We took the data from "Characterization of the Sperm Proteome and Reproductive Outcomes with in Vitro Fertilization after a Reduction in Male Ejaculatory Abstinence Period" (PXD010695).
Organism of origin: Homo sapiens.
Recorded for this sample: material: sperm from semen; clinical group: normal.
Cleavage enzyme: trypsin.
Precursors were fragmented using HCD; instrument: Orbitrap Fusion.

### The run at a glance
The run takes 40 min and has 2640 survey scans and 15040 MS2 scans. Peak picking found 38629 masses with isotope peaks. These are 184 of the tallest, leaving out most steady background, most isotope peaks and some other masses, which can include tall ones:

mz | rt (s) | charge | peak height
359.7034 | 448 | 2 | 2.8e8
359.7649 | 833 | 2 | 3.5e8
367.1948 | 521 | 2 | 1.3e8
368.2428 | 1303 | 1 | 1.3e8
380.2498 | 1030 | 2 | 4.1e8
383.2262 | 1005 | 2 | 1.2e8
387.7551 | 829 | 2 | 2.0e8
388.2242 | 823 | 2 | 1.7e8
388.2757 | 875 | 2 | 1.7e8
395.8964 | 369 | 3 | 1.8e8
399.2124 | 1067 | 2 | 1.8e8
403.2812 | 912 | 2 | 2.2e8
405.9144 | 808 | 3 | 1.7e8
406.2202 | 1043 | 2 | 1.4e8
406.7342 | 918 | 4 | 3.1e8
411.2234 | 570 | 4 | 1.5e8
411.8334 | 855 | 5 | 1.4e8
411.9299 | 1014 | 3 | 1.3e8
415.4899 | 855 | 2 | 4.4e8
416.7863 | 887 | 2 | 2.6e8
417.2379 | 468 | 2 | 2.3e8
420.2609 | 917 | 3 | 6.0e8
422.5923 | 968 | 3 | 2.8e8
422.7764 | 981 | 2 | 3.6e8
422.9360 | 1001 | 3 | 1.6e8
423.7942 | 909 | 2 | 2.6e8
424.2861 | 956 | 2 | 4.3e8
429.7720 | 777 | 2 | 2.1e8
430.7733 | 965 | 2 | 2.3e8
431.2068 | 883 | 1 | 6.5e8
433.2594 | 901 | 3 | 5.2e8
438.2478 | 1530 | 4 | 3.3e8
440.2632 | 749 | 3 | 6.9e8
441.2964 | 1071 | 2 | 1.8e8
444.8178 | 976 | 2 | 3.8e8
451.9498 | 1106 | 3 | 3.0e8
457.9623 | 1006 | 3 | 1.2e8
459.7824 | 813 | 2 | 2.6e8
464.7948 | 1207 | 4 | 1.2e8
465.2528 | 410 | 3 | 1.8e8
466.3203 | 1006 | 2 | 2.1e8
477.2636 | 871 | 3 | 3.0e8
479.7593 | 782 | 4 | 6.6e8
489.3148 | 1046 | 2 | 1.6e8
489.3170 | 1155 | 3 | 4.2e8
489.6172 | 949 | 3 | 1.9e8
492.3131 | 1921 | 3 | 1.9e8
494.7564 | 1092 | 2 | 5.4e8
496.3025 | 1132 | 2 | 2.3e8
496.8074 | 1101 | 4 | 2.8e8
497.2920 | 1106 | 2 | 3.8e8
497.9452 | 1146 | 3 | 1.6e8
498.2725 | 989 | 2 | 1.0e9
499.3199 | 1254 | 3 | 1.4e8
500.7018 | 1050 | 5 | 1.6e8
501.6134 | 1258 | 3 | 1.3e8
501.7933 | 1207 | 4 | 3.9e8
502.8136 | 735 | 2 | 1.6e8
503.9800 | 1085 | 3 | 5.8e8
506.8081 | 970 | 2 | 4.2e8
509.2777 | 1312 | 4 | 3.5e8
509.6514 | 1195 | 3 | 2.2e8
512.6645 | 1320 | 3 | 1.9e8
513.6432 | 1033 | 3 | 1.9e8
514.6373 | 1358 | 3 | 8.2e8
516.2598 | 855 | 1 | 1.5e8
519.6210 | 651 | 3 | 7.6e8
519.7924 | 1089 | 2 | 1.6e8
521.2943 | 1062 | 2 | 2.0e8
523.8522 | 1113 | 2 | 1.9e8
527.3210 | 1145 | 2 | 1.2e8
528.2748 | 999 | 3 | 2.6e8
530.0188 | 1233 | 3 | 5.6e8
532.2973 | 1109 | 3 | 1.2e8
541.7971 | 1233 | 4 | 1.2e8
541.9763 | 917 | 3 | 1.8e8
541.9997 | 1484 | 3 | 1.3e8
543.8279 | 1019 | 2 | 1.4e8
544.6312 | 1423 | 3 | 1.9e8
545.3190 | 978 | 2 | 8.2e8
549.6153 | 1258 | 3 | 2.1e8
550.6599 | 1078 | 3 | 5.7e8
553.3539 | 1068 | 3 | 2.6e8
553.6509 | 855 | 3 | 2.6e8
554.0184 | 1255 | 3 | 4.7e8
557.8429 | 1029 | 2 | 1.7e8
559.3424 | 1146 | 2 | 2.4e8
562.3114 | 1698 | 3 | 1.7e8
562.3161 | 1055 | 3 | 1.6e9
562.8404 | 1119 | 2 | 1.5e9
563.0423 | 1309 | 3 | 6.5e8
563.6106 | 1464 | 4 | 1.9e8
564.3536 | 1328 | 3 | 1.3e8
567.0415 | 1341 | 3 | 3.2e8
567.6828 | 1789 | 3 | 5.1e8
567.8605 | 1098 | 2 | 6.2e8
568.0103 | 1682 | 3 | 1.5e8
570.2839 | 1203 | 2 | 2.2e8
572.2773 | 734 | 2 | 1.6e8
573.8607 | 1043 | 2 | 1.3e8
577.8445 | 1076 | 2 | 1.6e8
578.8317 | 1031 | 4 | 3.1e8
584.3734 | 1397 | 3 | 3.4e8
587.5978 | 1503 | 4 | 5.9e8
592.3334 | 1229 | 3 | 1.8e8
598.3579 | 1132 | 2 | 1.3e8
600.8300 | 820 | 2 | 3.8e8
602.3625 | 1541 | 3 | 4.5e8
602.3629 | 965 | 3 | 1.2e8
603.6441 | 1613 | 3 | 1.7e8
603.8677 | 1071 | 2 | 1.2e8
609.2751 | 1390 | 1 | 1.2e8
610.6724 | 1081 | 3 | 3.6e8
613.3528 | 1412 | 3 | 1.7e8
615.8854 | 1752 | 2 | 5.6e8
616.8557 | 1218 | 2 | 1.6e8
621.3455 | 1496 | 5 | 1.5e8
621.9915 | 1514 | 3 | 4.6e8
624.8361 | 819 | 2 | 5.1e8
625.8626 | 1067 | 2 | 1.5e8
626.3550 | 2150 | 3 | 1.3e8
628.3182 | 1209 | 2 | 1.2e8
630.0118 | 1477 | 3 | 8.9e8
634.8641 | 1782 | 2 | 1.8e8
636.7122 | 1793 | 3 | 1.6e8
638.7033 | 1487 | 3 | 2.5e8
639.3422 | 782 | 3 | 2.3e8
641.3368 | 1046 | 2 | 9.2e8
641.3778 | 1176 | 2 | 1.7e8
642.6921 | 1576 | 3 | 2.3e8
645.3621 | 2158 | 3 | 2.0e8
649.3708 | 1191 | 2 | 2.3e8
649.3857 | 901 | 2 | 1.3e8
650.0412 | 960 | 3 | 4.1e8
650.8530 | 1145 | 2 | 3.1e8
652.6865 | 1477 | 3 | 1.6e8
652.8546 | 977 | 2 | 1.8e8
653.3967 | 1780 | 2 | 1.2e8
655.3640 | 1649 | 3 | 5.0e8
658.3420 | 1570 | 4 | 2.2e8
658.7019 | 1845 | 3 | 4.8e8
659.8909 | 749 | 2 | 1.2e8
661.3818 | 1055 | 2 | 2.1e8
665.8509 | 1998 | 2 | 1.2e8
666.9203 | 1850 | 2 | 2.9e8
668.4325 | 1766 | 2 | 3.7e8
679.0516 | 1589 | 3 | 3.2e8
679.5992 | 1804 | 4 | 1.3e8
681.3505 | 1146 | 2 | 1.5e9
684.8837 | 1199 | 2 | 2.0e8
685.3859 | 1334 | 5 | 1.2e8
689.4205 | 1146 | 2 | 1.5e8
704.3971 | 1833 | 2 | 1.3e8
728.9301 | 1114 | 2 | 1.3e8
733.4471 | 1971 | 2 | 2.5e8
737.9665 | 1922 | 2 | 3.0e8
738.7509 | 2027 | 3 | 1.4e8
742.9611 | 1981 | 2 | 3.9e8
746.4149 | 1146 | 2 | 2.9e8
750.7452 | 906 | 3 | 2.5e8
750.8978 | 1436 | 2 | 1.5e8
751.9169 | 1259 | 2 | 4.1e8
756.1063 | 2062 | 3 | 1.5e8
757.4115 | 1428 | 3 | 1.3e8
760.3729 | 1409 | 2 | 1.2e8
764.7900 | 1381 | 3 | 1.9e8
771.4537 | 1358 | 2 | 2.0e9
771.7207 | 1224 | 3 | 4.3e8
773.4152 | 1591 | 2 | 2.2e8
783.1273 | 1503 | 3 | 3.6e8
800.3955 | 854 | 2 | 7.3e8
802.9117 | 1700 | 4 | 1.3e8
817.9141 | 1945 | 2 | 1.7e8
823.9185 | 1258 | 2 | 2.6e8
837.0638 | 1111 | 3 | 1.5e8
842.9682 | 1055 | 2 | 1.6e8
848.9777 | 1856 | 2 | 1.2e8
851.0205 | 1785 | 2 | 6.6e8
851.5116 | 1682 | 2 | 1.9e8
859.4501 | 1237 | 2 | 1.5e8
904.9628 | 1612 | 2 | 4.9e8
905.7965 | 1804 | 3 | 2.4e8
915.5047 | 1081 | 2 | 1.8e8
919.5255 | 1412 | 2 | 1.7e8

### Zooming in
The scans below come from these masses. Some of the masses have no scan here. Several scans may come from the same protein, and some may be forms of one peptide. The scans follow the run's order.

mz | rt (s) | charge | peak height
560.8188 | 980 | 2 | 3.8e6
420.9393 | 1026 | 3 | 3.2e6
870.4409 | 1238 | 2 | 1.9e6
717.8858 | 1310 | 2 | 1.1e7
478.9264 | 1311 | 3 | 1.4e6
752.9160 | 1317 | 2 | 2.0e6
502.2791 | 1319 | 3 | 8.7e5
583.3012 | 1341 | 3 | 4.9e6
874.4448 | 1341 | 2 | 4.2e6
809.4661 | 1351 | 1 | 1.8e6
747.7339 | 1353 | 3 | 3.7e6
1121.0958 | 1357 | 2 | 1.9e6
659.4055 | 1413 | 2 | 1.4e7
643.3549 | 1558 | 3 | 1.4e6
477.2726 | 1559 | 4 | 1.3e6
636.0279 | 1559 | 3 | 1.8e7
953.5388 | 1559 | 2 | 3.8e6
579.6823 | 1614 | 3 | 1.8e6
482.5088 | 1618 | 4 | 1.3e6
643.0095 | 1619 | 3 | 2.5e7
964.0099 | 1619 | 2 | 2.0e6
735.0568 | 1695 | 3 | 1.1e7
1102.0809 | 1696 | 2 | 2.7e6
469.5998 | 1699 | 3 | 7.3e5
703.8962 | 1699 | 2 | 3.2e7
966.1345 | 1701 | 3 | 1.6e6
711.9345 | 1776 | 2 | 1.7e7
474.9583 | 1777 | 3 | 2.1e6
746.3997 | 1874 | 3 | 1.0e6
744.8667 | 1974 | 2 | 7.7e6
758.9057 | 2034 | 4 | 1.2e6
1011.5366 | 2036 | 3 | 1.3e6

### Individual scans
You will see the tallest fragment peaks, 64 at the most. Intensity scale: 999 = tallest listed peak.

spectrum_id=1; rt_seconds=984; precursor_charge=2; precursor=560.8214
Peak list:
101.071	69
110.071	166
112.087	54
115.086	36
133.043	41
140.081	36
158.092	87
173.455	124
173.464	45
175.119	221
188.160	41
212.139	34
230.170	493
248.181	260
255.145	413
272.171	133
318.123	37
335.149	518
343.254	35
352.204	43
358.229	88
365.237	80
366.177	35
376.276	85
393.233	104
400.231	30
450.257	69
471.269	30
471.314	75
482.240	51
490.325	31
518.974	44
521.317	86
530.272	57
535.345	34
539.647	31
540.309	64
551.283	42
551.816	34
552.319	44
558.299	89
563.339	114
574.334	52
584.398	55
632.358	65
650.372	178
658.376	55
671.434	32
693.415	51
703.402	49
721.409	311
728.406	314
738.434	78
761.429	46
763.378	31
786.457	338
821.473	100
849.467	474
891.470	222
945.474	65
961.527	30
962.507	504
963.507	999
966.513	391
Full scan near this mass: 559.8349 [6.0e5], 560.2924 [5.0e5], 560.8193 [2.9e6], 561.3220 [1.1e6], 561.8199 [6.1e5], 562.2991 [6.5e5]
Peak assignments:
175.119 → y1 +R
272.171 → y2 +P
400.231 → y3 +Q
471.269 → y4 +A
558.299 → y5 +S
728.406 → y7 +GL
393.233 → b1 +(+229.16)-Y
450.257 → b2 +G
563.339 → b3 +L
650.372 → b4 +S
721.409 → b5 +A
849.467 → b6 +Q
158.092 → y1-NH3
255.145 → y2-NH3
632.358 → b4-H2O
703.402 → b5-H2O
365.237 → a1
535.345 → a3
693.415 → a5
821.473 → a6
551.816 → precursor-H2O++
101.071 → Q immonium
112.087 → R-NH3 immonium
230.170 → intact tag
552.319 → precursor-H2O++ 13C
Sequence: (+229.16)-YGLSAQPR
Confidence: 99%
From: Elongator complex protein 3 (ELP3, Q9H9T3)

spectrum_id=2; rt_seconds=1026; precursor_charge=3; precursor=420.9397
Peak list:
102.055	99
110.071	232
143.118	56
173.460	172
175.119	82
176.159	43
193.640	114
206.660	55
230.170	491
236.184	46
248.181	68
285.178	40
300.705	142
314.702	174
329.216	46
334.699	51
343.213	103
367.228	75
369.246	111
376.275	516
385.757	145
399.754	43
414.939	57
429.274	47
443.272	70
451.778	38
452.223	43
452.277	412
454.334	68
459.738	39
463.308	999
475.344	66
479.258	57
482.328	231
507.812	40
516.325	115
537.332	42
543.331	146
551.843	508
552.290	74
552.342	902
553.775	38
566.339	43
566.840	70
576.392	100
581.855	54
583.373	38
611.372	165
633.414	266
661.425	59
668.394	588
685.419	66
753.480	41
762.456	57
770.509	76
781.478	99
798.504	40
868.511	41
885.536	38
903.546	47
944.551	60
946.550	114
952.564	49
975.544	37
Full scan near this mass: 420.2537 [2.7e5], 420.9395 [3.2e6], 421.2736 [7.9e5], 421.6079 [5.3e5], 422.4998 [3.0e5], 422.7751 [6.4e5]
Peak assignments:
376.275 → y1 +K(+229.16)
463.308 → y2 +S
576.392 → y3 +L
633.414 → y4 +G
762.456 → y5 +E
193.640 → b1++ +(+229.16)-R
314.702 → b3++ +LE
685.419 → b4 +G
343.213 → b4++
798.504 → b5 +L
399.754 → b5++
885.536 → b6 +S
443.272 → b6++
482.328 → b2-NH3
611.372 → b3-NH3
668.394 → b4-NH3
334.699 → b4-NH3++
781.478 → b5-NH3
868.511 → b6-NH3
770.509 → a5
414.939 → precursor-H2O+++
102.055 → E immonium
230.170 → intact tag
Sequence: (+229.16)-RLEGLSK(+229.16)
Confidence: 99%
From: Ceramide synthase 5 (CERS5, Q8N5B7) (or a close relative)

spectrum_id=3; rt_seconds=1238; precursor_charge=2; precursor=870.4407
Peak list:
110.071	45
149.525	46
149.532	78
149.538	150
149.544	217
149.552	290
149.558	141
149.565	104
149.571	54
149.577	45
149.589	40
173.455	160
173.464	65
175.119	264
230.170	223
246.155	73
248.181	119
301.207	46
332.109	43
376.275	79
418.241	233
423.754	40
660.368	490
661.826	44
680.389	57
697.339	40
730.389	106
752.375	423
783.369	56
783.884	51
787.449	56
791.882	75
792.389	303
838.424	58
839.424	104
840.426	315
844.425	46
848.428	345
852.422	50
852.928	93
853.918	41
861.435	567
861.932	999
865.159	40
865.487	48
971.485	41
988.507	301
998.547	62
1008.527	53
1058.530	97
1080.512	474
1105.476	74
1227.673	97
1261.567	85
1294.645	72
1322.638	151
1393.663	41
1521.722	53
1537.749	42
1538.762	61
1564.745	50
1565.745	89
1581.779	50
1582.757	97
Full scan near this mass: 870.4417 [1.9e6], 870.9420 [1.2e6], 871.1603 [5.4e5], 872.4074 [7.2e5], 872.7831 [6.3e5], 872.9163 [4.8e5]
Peak assignments:
175.119 → y1 +R
418.241 → y4 +AAT
660.368 → y6 +LE
988.507 → y9 +NVD
301.207 → b1 +(+229.16)-A
752.375 → b6
1080.512 → b9 +NVD
1322.638 → b11 +LE
1393.663 → b12 +A
971.485 → y9-NH3
1294.645 → a11
861.435 → precursor-H2O++
861.932 → precursor-NH3++
230.170 → intact tag
Sequence: (+229.16)-AGTGVDNVDLEAATR, carrying a sodium ion in place of a proton (+21.982 Da) at an undetermined site
Confidence: 40%
Other possibilities: anything else - 60%
From: D-3-phosphoglycerate dehydrogenase (PHGDH, O43175), if the peptide is right

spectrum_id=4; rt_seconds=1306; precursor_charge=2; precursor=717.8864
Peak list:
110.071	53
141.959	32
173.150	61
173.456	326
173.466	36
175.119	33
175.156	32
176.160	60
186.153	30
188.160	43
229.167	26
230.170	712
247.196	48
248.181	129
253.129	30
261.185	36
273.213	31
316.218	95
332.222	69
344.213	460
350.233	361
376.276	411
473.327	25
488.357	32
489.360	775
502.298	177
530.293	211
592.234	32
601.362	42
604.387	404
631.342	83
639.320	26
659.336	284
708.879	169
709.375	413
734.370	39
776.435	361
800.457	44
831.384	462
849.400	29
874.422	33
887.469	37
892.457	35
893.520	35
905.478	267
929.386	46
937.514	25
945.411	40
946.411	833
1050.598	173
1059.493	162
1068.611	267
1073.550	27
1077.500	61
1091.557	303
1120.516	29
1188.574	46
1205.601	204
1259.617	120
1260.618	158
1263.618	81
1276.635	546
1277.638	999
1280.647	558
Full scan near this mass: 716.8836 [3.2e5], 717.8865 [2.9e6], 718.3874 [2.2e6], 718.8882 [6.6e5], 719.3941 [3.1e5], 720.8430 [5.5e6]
Peak assignments:
376.276 → y1 +K(+229.16)
489.360 → y2 +I
604.387 → y3 +D
776.435 → y5 +GD
905.478 → y6 +E
1091.557 → y7 +W
344.213 → b1 +(+229.16)-N
530.293 → b2 +W
659.336 → b3 +E
831.384 → b5 +GD
946.411 → b6 +D
1059.493 → b7 +I
887.469 → y6-H2O
1073.550 → y7-H2O
929.386 → b6-NH3
316.218 → a1
502.298 → a2
631.342 → a3
708.879 → precursor-H2O++
709.375 → precursor-NH3++
230.170 → intact tag
Sequence: (+229.16)-NWEGDDIK(+229.16)
Confidence: 99%
From: Rho guanine nucleotide exchange factor 7 (ARHGEF7, Q14155)

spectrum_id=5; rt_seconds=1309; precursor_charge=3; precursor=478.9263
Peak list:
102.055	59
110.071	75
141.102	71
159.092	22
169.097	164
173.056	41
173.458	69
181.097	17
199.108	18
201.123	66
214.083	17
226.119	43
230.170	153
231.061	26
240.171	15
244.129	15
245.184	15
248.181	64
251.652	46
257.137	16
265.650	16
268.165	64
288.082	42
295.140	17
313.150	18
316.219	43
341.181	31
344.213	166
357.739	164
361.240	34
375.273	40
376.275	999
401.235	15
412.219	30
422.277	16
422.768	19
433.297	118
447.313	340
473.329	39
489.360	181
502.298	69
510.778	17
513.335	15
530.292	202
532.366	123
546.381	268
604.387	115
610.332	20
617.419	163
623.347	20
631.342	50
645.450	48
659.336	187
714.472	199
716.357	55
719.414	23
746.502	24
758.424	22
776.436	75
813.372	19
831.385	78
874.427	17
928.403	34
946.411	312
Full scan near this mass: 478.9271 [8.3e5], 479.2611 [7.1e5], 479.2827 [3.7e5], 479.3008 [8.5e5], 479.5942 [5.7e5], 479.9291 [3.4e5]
The same neutral mass as scan 4, in a different charge state and at about the same time. The peaks in common include scan 4's b2, b3, b5, b6, y1, y2, y3 and y5.
Peak assignments:
376.275 → y1 +K(+229.16)
489.360 → y2 +I
245.184 → y2++
604.387 → y3 +D
719.414 → y4 +D
776.436 → y5 +G
344.213 → b1 +(+229.16)-N
530.292 → b2 +W
659.336 → b3 +E
716.357 → b4 +G
831.385 → b5 +D
946.411 → b6 +D
758.424 → y5-H2O
813.372 → b5-H2O
928.403 → b6-H2O
316.219 → a1
502.298 → a2
631.342 → a3
173.056 → internal GD
231.061 → internal DD
288.082 → internal GDD
102.055 → E immonium
159.092 → W immonium
230.170 → intact tag
Sequence: (+229.16)-NWEGDDIK(+229.16)
Confidence: 99%
From: Rho guanine nucleotide exchange factor 7 (ARHGEF7, Q14155)

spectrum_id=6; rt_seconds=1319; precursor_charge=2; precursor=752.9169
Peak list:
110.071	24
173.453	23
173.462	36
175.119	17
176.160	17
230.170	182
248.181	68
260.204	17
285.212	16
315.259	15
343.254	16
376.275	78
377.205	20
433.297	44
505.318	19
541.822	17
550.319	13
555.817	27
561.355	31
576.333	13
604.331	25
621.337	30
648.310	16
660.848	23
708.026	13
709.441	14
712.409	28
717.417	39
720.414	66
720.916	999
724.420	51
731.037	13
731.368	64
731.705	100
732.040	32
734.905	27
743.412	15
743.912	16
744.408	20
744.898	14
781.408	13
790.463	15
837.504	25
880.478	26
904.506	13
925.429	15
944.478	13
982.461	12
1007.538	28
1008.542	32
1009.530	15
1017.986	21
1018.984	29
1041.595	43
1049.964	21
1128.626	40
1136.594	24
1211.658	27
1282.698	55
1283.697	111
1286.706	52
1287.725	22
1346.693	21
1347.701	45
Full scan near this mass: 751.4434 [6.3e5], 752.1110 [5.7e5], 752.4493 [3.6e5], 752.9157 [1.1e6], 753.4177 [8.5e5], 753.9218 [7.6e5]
Peak assignments:
376.275 → y1 +K(+229.16)
433.297 → y2 +G
561.355 → y3 +Q
724.420 → y4 +Y
837.504 → y5 +I
1041.595 → y7 +GF
1128.626 → y8 +S
377.205 → b1 +(+229.16)-M(+15.99)
781.408 → b5
944.478 → b6 +Y
555.817 → y8-H2O++
604.331 → b4-CH4SO
717.417 → b5-CH4SO
880.478 → b6-CH4SO
1008.542 → b7-CH4SO
720.916 → precursor-CH4SO++
743.912 → precursor-H2O++
744.408 → precursor-NH3++
230.170 → intact tag
Sequence: (+229.16)-M(+15.99)SGFIYQGK(+229.16)
Confidence: 90%
From: Rho guanine nucleotide exchange factor 7 (ARHGEF7, Q14155) (or a close relative)

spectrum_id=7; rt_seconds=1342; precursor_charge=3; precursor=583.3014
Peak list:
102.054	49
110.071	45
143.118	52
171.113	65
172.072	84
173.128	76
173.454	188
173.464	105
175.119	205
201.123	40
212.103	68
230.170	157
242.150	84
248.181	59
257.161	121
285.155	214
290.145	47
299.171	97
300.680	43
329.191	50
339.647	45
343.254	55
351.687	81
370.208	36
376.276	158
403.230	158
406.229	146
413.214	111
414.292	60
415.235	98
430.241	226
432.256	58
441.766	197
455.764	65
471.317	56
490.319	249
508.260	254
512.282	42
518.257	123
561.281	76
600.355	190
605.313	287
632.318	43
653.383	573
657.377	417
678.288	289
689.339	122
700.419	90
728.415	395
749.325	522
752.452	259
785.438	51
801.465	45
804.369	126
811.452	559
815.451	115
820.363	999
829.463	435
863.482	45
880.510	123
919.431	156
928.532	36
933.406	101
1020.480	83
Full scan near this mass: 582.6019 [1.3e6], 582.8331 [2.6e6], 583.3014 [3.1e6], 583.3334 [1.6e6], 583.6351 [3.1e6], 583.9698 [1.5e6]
Peak assignments:
175.119 → y1 +R
290.145 → y2 +D
403.230 → y3 +L
518.257 → y4 +D
678.288 → y5 +C(+57.02)
339.647 → y5++
749.325 → y6 +A
820.363 → y7 +A
919.431 → y8 +V
1020.480 → y9 +T
343.254 → b1 +(+229.16)-L
414.292 → b2 +A
471.317 → b3 +G
600.355 → b4 +E
657.377 → b5 +G
728.415 → b6 +A
829.463 → b7 +T
928.532 → b8 +V
811.452 → b7-H2O
700.419 → a6
801.465 → a7
143.118 → internal VA-CO
171.113 → internal VA
173.128 → internal TV-CO
201.123 → internal TV
242.150 → internal VAA
102.054 → E immonium
230.170 → intact tag
Sequence: (+229.16)-LAGEGATVAAC(+57.02)DLDR
Confidence: 99%
From: (3R)-3-hydroxyacyl-CoA dehydrogenase (HSD17B8, Q92506)

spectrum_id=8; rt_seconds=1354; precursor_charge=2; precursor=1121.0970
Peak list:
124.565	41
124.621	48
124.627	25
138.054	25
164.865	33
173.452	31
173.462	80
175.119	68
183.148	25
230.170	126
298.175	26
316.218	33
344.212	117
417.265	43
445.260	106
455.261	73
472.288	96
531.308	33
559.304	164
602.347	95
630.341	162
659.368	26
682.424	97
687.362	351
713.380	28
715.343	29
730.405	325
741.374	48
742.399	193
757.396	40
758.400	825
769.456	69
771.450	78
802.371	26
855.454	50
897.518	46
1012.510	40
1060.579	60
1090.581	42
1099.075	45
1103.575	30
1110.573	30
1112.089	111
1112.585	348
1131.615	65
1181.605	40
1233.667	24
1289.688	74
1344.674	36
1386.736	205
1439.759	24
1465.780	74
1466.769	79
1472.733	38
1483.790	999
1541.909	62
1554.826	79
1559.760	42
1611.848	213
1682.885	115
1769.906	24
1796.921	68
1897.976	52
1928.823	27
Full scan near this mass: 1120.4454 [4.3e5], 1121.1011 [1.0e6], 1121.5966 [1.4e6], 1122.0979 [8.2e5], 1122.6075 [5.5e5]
Peak assignments:
175.119 → y1 +R
472.288 → y4 +PLS
682.424 → y6 +PL
769.456 → y7 +S
897.518 → y8 +Q
1060.579 → y9 +Y
1131.615 → y10 +A
1289.688 → y12 +GT
1386.736 → y13 +P
1483.790 → y14 +P
742.399 → y14++
1554.826 → y15 +A
1611.848 → y16 +G
1682.885 → y17 +A
1796.921 → y18 +N
1897.976 → y19 +T
344.212 → b1 +(+229.16)-N
445.260 → b2 +T
559.304 → b3 +N
630.341 → b4 +A
687.362 → b5 +G
758.400 → b6 +A
855.454 → b7 +P
1110.573 → b10 +PGT
1181.605 → b11 +A
1344.674 → b12 +Y
1472.733 → b13 +Q
1559.760 → b14 +S
1769.906 → b16 +PL
455.261 → y4-NH3
1465.780 → y14-H2O
1466.769 → y14-NH3
741.374 → b6-NH3
316.218 → a1
417.265 → a2
531.308 → a3
602.347 → a4
659.368 → a5
730.405 → a6
1112.089 → precursor-H2O++
1112.585 → precursor-NH3++
298.175 → internal SPL
230.170 → intact tag
Sequence: (+229.16)-NTNAGAPPGTAYQSPLPLSR
Confidence: 99%
From: 2-oxoglutarate dehydrogenase complex component E1 (OGDH, Q02218)

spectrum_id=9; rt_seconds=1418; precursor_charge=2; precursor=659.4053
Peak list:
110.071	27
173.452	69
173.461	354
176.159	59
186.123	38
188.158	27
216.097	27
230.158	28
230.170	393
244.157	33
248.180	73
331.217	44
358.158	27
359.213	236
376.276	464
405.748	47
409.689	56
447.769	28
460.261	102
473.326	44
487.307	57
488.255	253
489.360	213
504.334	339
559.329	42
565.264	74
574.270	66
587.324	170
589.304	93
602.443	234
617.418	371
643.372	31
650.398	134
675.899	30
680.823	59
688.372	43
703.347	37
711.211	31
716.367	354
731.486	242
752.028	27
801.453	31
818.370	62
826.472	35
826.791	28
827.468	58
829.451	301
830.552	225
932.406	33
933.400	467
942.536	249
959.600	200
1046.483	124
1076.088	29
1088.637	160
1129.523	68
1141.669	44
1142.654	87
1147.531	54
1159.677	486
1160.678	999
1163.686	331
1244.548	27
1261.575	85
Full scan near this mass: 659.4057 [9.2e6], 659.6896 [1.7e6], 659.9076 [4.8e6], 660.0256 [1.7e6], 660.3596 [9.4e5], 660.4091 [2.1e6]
Peak assignments:
376.276 → y1 +K(+229.16)
489.360 → y2 +L
602.443 → y3 +I
731.486 → y4 +E
830.552 → y5 +V
959.600 → y6 +E
359.213 → b1 +(+229.16)-E
488.255 → b2 +E
587.324 → b3 +V
716.367 → b4 +E
829.451 → b5 +I
942.536 → b6 +L
331.217 → a1
460.261 → a2
559.329 → a3
688.372 → a4
801.453 → a5
650.398 → precursor-H2O++
230.170 → intact tag
Sequence: (+229.16)-EEVEILK(+229.16)
Confidence: 99%
From: Isoform 2 of TSC22 domain family protein 3 (TSC22D3, Q99576-3) (or a close relative)

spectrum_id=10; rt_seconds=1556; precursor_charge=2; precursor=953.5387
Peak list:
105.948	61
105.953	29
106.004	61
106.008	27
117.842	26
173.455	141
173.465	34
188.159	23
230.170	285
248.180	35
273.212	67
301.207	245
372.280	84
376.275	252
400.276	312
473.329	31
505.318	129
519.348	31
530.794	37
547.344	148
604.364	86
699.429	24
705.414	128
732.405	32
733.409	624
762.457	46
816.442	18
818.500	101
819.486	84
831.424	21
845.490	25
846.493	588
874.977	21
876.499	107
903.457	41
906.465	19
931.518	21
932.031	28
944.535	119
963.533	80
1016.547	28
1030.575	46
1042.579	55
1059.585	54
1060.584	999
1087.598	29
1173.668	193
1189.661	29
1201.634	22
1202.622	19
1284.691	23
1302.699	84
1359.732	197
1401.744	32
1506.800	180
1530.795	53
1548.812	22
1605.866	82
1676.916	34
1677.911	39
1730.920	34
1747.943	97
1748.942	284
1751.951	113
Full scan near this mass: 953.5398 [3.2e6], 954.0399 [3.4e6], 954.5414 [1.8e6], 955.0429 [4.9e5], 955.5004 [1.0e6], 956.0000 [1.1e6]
Peak assignments:
376.275 → y1 +K(+229.16)
505.318 → y2 +E
762.457 → y5 +GTV
876.499 → y7 +GG
963.533 → y8 +S
1060.584 → y9 +P
530.794 → y9++
1173.668 → y10 +L
1359.732 → y12 +GE
1506.800 → y13 +F
1605.866 → y14 +V
301.207 → b1 +(+229.16)-A
400.276 → b2 +V
547.344 → b3 +F
604.364 → b4 +G
733.409 → b5 +E
846.493 → b6 +L
1030.575 → b8 +PS
1087.598 → b9 +G
1201.634 → b11 +GG
1302.699 → b12 +T
1530.795 → b14 +VE
1042.579 → y9-H2O
273.212 → a1
372.280 → a2
519.348 → a3
705.414 → a5
818.500 → a6
944.535 → precursor-H2O++
230.170 → intact tag
Sequence: (+229.16)-AVFGELPSGGGTVEK(+229.16)
Confidence: 99%
From: Galactose mutarotase (GALM, Q96C23)

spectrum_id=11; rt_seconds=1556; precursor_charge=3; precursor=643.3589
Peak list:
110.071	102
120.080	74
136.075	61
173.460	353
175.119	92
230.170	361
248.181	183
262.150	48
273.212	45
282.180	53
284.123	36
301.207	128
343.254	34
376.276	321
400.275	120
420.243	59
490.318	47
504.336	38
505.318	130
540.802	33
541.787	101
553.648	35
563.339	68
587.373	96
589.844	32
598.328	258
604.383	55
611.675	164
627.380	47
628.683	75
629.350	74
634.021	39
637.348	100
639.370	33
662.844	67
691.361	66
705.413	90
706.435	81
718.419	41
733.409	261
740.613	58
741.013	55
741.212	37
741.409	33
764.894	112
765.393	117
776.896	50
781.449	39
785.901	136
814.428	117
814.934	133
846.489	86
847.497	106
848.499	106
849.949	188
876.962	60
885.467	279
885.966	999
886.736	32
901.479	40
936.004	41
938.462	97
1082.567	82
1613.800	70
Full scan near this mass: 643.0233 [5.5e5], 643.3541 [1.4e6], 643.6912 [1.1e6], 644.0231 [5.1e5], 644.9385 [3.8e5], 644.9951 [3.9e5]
Peak assignments: none
Sequence: none found

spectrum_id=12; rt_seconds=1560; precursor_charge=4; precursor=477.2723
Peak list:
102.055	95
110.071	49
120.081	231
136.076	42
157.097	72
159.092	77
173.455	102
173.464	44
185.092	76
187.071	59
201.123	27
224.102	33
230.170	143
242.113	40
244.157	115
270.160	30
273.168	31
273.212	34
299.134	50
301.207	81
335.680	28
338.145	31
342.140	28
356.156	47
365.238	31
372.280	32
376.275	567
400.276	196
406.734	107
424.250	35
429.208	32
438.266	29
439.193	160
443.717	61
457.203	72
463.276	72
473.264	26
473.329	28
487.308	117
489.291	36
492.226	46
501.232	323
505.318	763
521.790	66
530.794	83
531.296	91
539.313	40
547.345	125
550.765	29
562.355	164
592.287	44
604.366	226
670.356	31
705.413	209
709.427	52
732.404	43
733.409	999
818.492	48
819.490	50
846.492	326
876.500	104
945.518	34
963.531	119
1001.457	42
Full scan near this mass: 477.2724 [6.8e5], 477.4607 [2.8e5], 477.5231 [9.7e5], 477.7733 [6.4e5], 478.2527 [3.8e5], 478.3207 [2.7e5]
Same neutral mass as scan 10, at another charge and at about the same time. Recurring here: scan 10's b4, b5, b6, y1, y2, y7, y8 and y9++.
Peak assignments:
376.275 → y1 +K(+229.16)
505.318 → y2 +E
876.500 → y7
963.531 → y8 +S
530.794 → y9++ +P
301.207 → b1 +(+229.16)-A
400.276 → b2 +V
547.345 → b3 +F
604.366 → b4 +G
733.409 → b5 +E
846.492 → b6 +L
487.308 → y2-H2O
244.157 → y2-H2O++
945.518 → y8-H2O
473.264 → y8-H2O++
521.790 → y9-H2O++
273.212 → a1
372.280 → a2
705.413 → a5
818.492 → a6
157.097 → internal PS-CO
185.092 → internal PS
187.071 → internal GE
201.123 → internal TV
224.102 → internal PSG-H2O
242.113 → internal PSG
299.134 → internal PSGG
356.156 → internal PSGGG
457.203 → internal PSGGGT
102.055 → E immonium
120.081 → F immonium
230.170 → intact tag
531.296 → y9++ 13C
819.490 → a6 13C
Sequence: (+229.16)-AVFGELPSGGGTVEK(+229.16)
Confidence: 99%
From: Galactose mutarotase (GALM, Q96C23)
Likely interfering peptide: (+229.16)-AHTMTDDVTFWK(+229.16)/4 at m/z 478.25, with b2 438.266, b3 539.313, y2 562.355, b4 670.356, y3 709.427, b7 1001.457

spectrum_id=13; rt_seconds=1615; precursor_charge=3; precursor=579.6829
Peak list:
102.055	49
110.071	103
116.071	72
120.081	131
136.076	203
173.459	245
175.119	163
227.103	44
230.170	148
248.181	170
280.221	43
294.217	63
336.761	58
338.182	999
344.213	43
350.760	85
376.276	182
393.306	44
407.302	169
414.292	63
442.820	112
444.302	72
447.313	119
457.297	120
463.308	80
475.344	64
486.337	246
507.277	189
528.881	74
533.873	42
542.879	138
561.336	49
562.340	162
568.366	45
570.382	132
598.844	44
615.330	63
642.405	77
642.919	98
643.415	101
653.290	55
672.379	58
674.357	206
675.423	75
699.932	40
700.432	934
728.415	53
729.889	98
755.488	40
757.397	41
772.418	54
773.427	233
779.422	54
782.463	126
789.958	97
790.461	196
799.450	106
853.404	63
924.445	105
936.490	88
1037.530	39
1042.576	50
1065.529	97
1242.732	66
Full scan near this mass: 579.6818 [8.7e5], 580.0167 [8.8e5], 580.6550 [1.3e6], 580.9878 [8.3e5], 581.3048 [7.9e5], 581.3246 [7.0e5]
Peak assignments:
175.119 → y1 +R
338.182 → y2 +Y
653.290 → y5 +AED
853.404 → y7 +SI
924.445 → y8 +A
1037.530 → y9 +L
294.217 → b1++ +(+229.16)-K(+229.16)
350.760 → b2++ +L
407.302 → b3++ +L
442.820 → b4++ +A
486.337 → b5++ +S
542.879 → b6++ +I
642.919 → b8++ +AE
700.432 → b9++ +D
533.873 → b6-H2O++
102.055 → E immonium
136.076 → Y immonium
230.170 → intact tag
643.415 → b8++ 13C
Sequence: (+229.16)-K(+229.16)LLASIAEDYR
Confidence: 99%
From: GTPase-activating protein and VPS9 domain-containing protein 1 (GAPVD1, Q14C86)
Likely interfering peptide: (+229.16)-ESLDVYELDAK(+229.16)/3 at m/z 580.65, with y1 376.276, y2 447.313, y3 562.340, b4 674.357, y4 675.423, b5 773.427, b6 936.490, b7 1065.529

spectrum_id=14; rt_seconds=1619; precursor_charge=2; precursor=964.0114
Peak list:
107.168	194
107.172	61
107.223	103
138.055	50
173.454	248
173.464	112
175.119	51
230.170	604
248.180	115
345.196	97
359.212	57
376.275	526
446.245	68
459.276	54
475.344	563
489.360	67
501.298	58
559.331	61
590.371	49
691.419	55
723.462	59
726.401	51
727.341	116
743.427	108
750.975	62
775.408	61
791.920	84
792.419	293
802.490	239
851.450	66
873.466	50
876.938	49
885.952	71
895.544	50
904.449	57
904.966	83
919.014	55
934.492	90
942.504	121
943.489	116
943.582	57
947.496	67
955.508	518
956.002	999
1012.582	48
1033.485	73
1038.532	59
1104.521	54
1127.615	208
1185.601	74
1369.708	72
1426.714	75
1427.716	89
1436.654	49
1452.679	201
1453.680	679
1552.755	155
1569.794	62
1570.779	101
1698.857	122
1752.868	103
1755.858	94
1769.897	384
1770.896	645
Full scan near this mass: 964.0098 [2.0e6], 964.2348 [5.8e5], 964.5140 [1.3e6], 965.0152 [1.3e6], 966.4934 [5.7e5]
Peak assignments:
376.275 → y1 +K(+229.16)
475.344 → y2 +V
590.371 → y3 +D
691.419 → y4 +T
851.450 → y5 +C(+57.02)
1426.714 → y9
791.920 → y10++ +R
345.196 → b1 +(+229.16)-D
501.298 → b2 +R
743.427 → b4 +LE
1452.679 → b9
726.401 → b4-NH3
873.466 → b5-NH3
230.170 → intact tag
1427.716 → y9 13C
Sequence: (+229.16)-DRLEFWC(+57.02)TDVK(+229.16)
Confidence: 99%
From: 26S proteasome non-ATPase regulatory subunit 13 (PSMD13, Q9UNM6)

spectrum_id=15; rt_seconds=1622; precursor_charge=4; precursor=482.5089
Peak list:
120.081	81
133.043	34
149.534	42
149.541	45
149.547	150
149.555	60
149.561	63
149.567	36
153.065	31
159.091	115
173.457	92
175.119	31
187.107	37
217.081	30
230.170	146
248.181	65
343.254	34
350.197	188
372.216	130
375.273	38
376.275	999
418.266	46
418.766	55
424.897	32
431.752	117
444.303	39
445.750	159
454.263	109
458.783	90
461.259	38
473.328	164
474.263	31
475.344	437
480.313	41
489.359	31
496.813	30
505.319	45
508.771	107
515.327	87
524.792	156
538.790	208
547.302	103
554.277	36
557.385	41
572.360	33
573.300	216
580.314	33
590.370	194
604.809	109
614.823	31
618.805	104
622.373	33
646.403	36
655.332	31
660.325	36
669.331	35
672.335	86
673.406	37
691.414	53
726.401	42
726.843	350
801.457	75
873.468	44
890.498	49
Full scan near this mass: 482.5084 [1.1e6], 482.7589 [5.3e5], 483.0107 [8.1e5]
Same neutral mass as scan 14, at another charge and at about the same time. Recurring here: that scan's y1, y2, y3 and y4.
Peak assignments:
376.275 → y1 +K(+229.16)
475.344 → y2 +V
590.370 → y3 +D
691.414 → y4 +T
372.216 → b4++
890.498 → b5 +F
445.750 → b5++
538.790 → b6++ +W
618.805 → b7++ +C(+57.02)
669.331 → b8++ +T
726.843 → b9++ +D
572.360 → y3-H2O
673.406 → y4-H2O
726.401 → b4-NH3
873.468 → b5-NH3
660.325 → b8-H2O++
217.081 → internal TD
120.081 → F immonium
133.043 → C(cam) immonium
159.091 → W immonium
230.170 → intact tag
Sequence: (+229.16)-DRLEFWC(+57.02)TDVK(+229.16)
Confidence: 99%
From: 26S proteasome non-ATPase regulatory subunit 13 (PSMD13, Q9UNM6)

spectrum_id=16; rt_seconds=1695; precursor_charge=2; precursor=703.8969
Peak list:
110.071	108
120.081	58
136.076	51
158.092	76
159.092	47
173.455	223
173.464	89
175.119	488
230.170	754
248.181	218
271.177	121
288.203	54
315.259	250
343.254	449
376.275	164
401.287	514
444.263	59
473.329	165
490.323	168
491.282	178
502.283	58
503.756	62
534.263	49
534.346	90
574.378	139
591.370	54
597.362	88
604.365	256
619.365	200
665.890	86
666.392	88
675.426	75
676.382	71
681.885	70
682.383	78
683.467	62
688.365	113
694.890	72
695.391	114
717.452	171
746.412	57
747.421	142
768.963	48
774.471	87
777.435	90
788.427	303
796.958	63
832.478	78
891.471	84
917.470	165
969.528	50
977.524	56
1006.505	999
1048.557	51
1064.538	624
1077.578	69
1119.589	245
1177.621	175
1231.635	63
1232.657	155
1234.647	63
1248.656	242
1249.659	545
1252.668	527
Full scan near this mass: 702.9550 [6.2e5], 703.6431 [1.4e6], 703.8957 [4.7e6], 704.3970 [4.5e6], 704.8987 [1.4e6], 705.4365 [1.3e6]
Peak assignments:
175.119 → y1 +R
288.203 → y2 +L
401.287 → y3 +I
788.427 → y7
917.470 → y8 +E
1064.538 → y9 +F
343.254 → b1 +(+229.16)-I
490.323 → b2 +F
619.365 → b3 +E
676.382 → b4 +G
777.435 → b5 +T
891.471 → b6 +N
1006.505 → b7 +D
1119.589 → b8 +I
158.092 → y1-NH3
271.177 → y2-NH3
315.259 → a1
591.370 → a3
694.890 → precursor-H2O++
120.081 → F immonium
230.170 → intact tag
695.391 → precursor-H2O++ 13C
Sequence: (+229.16)-IFEGTNDILR
Confidence: 99%
From: Very long-chain specific acyl-CoA dehydrogenase, mitochondrial (ACADVL, P49748)

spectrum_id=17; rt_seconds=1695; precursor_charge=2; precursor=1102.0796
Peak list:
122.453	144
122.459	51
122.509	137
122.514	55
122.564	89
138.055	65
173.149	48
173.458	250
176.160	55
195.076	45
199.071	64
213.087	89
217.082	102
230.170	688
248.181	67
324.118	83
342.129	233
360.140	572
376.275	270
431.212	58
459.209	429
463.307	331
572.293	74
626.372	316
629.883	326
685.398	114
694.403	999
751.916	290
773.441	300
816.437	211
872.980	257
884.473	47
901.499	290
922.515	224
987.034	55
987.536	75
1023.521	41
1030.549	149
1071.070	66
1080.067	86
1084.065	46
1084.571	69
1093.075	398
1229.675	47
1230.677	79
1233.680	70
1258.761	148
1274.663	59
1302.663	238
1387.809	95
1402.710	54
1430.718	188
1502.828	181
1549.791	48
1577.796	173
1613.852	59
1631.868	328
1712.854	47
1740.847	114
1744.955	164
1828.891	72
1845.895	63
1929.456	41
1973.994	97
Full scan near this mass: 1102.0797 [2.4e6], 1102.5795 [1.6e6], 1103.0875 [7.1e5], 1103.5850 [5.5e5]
Peak assignments:
376.275 → y1 +K(+229.16)
463.307 → y2 +S
626.372 → y3 +Y
773.441 → y4 +F
901.499 → y5 +Q
1258.761 → y6 +K(+229.16)
1387.809 → y7 +E
694.403 → y7++
1502.828 → y8 +D
751.916 → y8++
1631.868 → y9 +E
816.437 → y9++
1744.955 → y10 +I
872.980 → y10++
922.515 → y11++ +V
987.034 → y12++ +E
1030.549 → y13++ +S
360.140 → b3 +(+42.01)-TSE
459.209 → b4 +V
572.293 → b5 +I
1302.663 → b9
1430.718 → b10 +Q
1577.796 → b11 +F
1740.847 → b12 +Y
884.473 → y5-NH3
685.398 → y7-H2O++
1613.852 → y9-H2O
213.087 → b2-H2O
342.129 → b3-H2O
431.212 → a4
1274.663 → a9
1549.791 → a11
1712.854 → a12
1093.075 → precursor-H2O++
199.071 → internal SE-H2O
217.082 → internal SE
230.170 → intact tag
987.536 → y12++ 13C
Sequence: (+42.01)-TSEVIEDEK(+229.16)QFYSK(+229.16)
Confidence: 99%
From: N-terminal Xaa-Pro-Lys N-methyltransferase 1 (NTMT1, Q9BV86)

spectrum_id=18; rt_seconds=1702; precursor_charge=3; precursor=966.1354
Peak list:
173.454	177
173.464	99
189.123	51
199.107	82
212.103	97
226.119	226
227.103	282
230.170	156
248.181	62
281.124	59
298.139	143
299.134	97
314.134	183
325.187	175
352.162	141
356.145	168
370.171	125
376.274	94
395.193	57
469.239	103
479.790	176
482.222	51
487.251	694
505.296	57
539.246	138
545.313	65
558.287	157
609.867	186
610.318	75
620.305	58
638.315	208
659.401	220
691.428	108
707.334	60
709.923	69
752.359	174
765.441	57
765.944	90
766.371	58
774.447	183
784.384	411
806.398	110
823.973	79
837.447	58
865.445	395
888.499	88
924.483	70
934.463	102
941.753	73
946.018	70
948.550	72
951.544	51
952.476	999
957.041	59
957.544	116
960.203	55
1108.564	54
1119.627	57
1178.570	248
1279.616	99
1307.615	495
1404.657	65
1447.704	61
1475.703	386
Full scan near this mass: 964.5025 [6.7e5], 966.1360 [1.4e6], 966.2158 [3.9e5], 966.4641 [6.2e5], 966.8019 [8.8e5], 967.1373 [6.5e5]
Peak assignments:
189.123 → y2 +AV
487.251 → y6
558.287 → y7 +A
784.384 → y9 +PE
1108.564 → y12 +PQV
505.296 → b2 +(+229.16)-FQ
752.359 → b4 +SC(+57.02)
865.445 → b5 +L
952.476 → b6 +S
1178.570 → b8 +PE
1307.615 → b9 +E
1404.657 → b10 +P
1475.703 → b11 +A
469.239 → y6-H2O
766.371 → y9-H2O
934.463 → b6-H2O
837.447 → a5
924.483 → a6
1279.616 → a9
1447.704 → a11
199.107 → internal PE-CO
212.103 → internal PGG
226.119 → internal PQ
227.103 → internal PE
298.139 → internal EPA
299.134 → internal PGGS
314.134 → internal SPE
325.187 → internal PQV
356.145 → internal PEE
370.171 → internal PGGSA
395.193 → internal EPAP
482.222 → internal PAPES
539.246 → internal PESPQ
638.315 → internal PESPQV
230.170 → intact tag
Sequence: (+229.16)-FQSC(+57.02)LSPEEPAPESPQVPEAPGGSAV
Confidence: 99%
From: Isoform 2 of TSC22 domain family protein 3 (TSC22D3, Q99576-3) (or a close relative)

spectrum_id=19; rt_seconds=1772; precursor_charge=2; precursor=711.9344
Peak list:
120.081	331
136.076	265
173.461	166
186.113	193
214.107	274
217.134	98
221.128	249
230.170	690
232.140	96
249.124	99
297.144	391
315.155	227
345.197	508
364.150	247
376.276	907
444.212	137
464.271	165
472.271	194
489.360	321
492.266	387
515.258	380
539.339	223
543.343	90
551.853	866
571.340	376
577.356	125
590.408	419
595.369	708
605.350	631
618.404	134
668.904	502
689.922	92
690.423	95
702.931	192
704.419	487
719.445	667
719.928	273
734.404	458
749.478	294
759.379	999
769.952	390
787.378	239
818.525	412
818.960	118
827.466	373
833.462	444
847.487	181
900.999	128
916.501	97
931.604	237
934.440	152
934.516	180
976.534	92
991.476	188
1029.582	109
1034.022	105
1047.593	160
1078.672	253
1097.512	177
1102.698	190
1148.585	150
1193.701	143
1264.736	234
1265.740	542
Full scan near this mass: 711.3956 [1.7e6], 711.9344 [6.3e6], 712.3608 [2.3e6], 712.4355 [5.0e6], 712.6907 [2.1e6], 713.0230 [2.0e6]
Peak assignments:
376.276 → y1 +K(+229.16)
489.360 → y2 +I
590.408 → y3 +T
719.445 → y4 +E
818.525 → y5 +V
931.604 → y6 +L
1078.672 → y7 +F
345.197 → b1 +(+229.16)-D
492.266 → b2 +F
605.350 → b3 +L
704.419 → b4 +V
833.462 → b5 +E
934.516 → b6 +T
1047.593 → b7 +I
916.501 → b6-H2O
1029.582 → b7-H2O
464.271 → a2
577.356 → a3
702.931 → precursor-H2O++
120.081 → F immonium
230.170 → intact tag
Sequence: (+229.16)-DFLVETIK(+229.16)
Confidence: 99%
From: Hyaluronidase PH-20 (SPAM1, P38567)
Likely interfering peptide: (+229.16)-NQVYLEDGLDPFPGEGR/3 at m/z 712.36, with y2 232.140, b2 472.271, y5 515.258, b3 571.340, b4 734.404, y7 759.379, b5 847.487, b6 976.534, b8 1148.585

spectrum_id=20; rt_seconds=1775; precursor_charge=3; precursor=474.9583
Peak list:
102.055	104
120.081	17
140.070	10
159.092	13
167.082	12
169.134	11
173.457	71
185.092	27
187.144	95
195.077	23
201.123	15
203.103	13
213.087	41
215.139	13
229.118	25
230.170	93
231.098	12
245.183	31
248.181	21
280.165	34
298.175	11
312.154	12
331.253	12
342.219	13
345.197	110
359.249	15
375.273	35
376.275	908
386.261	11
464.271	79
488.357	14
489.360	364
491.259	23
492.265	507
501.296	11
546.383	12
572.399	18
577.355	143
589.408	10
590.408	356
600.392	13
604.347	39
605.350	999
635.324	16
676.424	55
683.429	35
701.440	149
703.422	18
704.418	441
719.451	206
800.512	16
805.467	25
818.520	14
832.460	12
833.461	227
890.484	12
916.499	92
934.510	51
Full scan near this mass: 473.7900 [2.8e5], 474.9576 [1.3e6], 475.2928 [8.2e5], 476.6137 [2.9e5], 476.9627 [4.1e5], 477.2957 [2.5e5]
The same neutral mass as scan 19, at another charge and at about the same time. Recurring here: scan 19's b4, b5, b6, y1, y2, y3, y4 and y5.
Peak assignments:
376.275 → y1 +K(+229.16)
489.360 → y2 +I
245.183 → y2++
590.408 → y3 +T
719.451 → y4 +E
818.520 → y5 +V
345.197 → b1 +(+229.16)-D
492.265 → b2 +F
605.350 → b3 +L
704.418 → b4 +V
833.461 → b5 +E
934.510 → b6 +T
359.249 → y1-NH3
572.399 → y3-H2O
701.440 → y4-H2O
800.512 → y5-H2O
916.499 → b6-H2O
464.271 → a2
577.355 → a3
676.424 → a4
805.467 → a5
187.144 → internal TI-CO
201.123 → internal VE-CO
203.103 → internal ET-CO
213.087 → internal ET-H2O
215.139 → internal TI
229.118 → internal VE
231.098 → internal ET
102.055 → E immonium
120.081 → F immonium
230.170 → intact tag
Sequence: (+229.16)-DFLVETIK(+229.16)
Confidence: 99%
From: Hyaluronidase PH-20 (SPAM1, P38567)

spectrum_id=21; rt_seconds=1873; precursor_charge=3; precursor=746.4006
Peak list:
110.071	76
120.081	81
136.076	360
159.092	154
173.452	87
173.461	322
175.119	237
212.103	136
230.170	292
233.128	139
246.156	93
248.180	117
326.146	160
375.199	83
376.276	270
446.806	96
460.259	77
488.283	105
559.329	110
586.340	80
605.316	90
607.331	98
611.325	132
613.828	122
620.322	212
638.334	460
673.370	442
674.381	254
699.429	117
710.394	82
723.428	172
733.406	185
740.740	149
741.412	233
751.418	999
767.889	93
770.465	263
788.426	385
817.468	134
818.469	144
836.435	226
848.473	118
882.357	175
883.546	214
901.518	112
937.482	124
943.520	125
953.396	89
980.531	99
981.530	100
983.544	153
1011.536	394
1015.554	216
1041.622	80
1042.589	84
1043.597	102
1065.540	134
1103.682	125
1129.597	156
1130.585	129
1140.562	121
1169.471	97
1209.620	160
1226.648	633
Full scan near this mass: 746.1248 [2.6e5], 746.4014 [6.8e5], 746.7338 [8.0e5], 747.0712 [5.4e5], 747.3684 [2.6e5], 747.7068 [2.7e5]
Peak assignments:
175.119 → y1 +R
375.199 → y3 +AE
488.283 → y4 +L
674.381 → y6 +SV
788.426 → y7 +N
901.518 → y8 +L
1015.554 → y9 +N
1129.597 → y10 +N
1226.648 → y11 +P
613.828 → y11++
638.334 → b4
751.418 → b5 +L
848.473 → b6 +P
1011.536 → b7 +Y
1209.620 → y11-NH3
605.316 → y11-NH3++
620.322 → b4-H2O
733.406 → b5-H2O
723.428 → a5
983.544 → a7
212.103 → internal PN
326.146 → internal PNN
120.081 → F immonium
136.076 → Y immonium
230.170 → intact tag
Sequence: (+229.16)-FSSSLPYPNNLNSVLAER
Confidence: 99%
From: Inhibitor of nuclear factor kappa-B kinase subunit beta (IKBKB, O14920)

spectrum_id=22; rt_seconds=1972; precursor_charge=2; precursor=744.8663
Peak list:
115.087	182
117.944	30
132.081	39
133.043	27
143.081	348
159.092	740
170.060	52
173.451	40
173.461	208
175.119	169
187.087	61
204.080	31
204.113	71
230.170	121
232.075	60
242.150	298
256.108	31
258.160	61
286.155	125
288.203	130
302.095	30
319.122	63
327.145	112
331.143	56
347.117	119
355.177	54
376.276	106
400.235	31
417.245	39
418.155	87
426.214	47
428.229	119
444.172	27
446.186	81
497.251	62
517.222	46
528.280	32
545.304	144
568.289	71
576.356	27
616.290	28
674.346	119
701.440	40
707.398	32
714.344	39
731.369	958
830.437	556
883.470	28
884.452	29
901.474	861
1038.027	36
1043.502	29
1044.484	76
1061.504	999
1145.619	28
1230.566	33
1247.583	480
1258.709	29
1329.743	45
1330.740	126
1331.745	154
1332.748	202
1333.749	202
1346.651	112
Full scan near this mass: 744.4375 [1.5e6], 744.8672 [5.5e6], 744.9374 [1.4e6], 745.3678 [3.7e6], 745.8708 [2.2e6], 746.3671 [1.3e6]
Peak assignments: none
Sequence: unknown

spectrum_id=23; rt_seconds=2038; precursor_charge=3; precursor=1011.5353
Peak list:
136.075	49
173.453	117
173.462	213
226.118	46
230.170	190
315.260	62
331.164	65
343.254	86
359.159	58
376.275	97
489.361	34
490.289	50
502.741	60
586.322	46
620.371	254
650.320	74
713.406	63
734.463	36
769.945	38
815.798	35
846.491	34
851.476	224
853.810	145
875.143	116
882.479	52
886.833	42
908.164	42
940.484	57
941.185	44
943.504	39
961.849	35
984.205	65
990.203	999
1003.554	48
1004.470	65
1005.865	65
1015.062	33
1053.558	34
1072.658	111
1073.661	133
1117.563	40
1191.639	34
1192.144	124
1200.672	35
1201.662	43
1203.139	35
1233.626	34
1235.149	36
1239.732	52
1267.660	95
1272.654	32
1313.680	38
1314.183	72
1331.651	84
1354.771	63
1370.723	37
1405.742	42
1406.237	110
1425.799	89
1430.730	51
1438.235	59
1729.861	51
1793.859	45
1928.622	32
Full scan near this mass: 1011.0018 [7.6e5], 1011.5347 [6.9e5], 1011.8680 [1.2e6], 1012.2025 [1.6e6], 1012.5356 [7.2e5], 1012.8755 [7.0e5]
Peak assignments:
882.479 → y5
1239.732 → y6 +K(+229.16)
620.371 → y6++
1354.771 → y7 +D
1425.799 → y8 +A
713.406 → y8++
769.945 → y9++ +I
851.476 → y10++ +Y
1015.062 → y13++ +IVD
1192.144 → y16++ +PQE
343.254 → b1 +(+229.16)-L
490.289 → b2 +M(+15.99)
650.320 → b3 +C(+57.02)
1004.470 → b6 +PQE
1117.563 → b7 +I
1331.651 → b9 +VD
1793.859 → b13
586.322 → b3-CH4SO
1053.558 → b7-CH4SO
1267.660 → b9-CH4SO
1729.861 → b13-CH4SO
315.260 → a1
990.203 → precursor-CH4SO+++
1005.865 → precursor-NH3+++
136.075 → Y immonium
230.170 → intact tag
Sequence: (+229.16)-LM(+15.99)C(+57.02)PQEIVDYIADK(+229.16)K(+229.16)DVYE
Confidence: 99%
From: Acyl carrier protein, mitochondrial (NDUFAB1, O14561)

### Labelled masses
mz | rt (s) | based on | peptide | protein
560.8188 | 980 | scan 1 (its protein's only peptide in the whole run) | (+229.16)-YGLSAQPR | ELP3 (rests on one peptide)
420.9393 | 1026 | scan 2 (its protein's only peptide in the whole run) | (+229.16)-RLEGLSK(+229.16) | CERS5 (or a close relative) (rests on one peptide)
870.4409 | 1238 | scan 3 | (+229.16)-AGTGVDNVDLEAATR plus a sodium ion in place of a proton (+21.982 Da), site not determined (only a guess) | PHGDH, if the peptide is right
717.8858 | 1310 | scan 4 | (+229.16)-NWEGDDIK(+229.16) | ARHGEF7
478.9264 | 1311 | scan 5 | (+229.16)-NWEGDDIK(+229.16) | ARHGEF7
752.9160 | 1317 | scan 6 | (+229.16)-M(+15.99)SGFIYQGK(+229.16) | ARHGEF7 (or a close relative)
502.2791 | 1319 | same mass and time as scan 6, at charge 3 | (+229.16)-M(+15.99)SGFIYQGK(+229.16) | ARHGEF7 (or a close relative)
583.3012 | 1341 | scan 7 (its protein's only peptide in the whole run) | (+229.16)-LAGEGATVAAC(+57.02)DLDR | HSD17B8 (rests on one peptide)
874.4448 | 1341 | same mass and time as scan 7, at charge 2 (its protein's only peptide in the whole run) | (+229.16)-LAGEGATVAAC(+57.02)DLDR | HSD17B8 (rests on one peptide)
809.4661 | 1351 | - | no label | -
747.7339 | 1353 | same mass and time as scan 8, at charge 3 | (+229.16)-NTNAGAPPGTAYQSPLPLSR | OGDH
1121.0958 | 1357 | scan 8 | (+229.16)-NTNAGAPPGTAYQSPLPLSR | OGDH
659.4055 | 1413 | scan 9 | (+229.16)-EEVEILK(+229.16) | TSC22D3 (or a close relative)
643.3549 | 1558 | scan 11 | no label | -
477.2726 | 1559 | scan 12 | (+229.16)-AVFGELPSGGGTVEK(+229.16) | GALM
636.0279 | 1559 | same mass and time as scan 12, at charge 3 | (+229.16)-AVFGELPSGGGTVEK(+229.16) | GALM
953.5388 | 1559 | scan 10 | (+229.16)-AVFGELPSGGGTVEK(+229.16) | GALM
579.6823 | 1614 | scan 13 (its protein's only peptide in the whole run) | (+229.16)-K(+229.16)LLASIAEDYR | GAPVD1 (rests on one peptide)
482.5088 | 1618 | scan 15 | (+229.16)-DRLEFWC(+57.02)TDVK(+229.16) | PSMD13
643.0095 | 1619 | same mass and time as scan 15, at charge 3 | (+229.16)-DRLEFWC(+57.02)TDVK(+229.16) | PSMD13
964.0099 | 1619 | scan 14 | (+229.16)-DRLEFWC(+57.02)TDVK(+229.16) | PSMD13
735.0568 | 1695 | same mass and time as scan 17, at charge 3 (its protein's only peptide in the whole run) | (+42.01)-TSEVIEDEK(+229.16)QFYSK(+229.16) | NTMT1 (rests on one peptide)
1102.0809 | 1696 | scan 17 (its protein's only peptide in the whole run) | (+42.01)-TSEVIEDEK(+229.16)QFYSK(+229.16) | NTMT1 (rests on one peptide)
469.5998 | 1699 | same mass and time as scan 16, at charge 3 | (+229.16)-IFEGTNDILR | ACADVL
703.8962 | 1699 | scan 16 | (+229.16)-IFEGTNDILR | ACADVL
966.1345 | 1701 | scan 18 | (+229.16)-FQSC(+57.02)LSPEEPAPESPQVPEAPGGSAV | TSC22D3 (or a close relative)
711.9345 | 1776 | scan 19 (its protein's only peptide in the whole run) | (+229.16)-DFLVETIK(+229.16) | SPAM1 (rests on one peptide)
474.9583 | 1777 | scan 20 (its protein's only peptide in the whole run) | (+229.16)-DFLVETIK(+229.16) | SPAM1 (rests on one peptide)
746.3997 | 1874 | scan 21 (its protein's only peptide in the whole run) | (+229.16)-FSSSLPYPNNLNSVLAER | IKBKB (rests on one peptide)
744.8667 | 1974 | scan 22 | no label | -
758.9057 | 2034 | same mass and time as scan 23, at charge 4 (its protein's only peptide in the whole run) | (+229.16)-LM(+15.99)C(+57.02)PQEIVDYIADK(+229.16)K(+229.16)DVYE | NDUFAB1 (rests on one peptide)
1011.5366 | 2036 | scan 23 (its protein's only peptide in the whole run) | (+229.16)-LM(+15.99)C(+57.02)PQEIVDYIADK(+229.16)K(+229.16)DVYE | NDUFAB1 (rests on one peptide)

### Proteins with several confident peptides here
- Scans 4, 5 and 6: 2 peptides of Rho guanine nucleotide exchange factor 7 (ARHGEF7, Q14155). These scans cover residues 468-475 and 517-525 of its 803 residues. 1 of the peptides could also come from a close relative.
- Scans 9 and 18: 2 peptides of Isoform 2 of TSC22 domain family protein 3 (TSC22D3, Q99576-3). These scans cover residues 137-143 and 175-200 of its 200 residues. Each could also come from a close relative.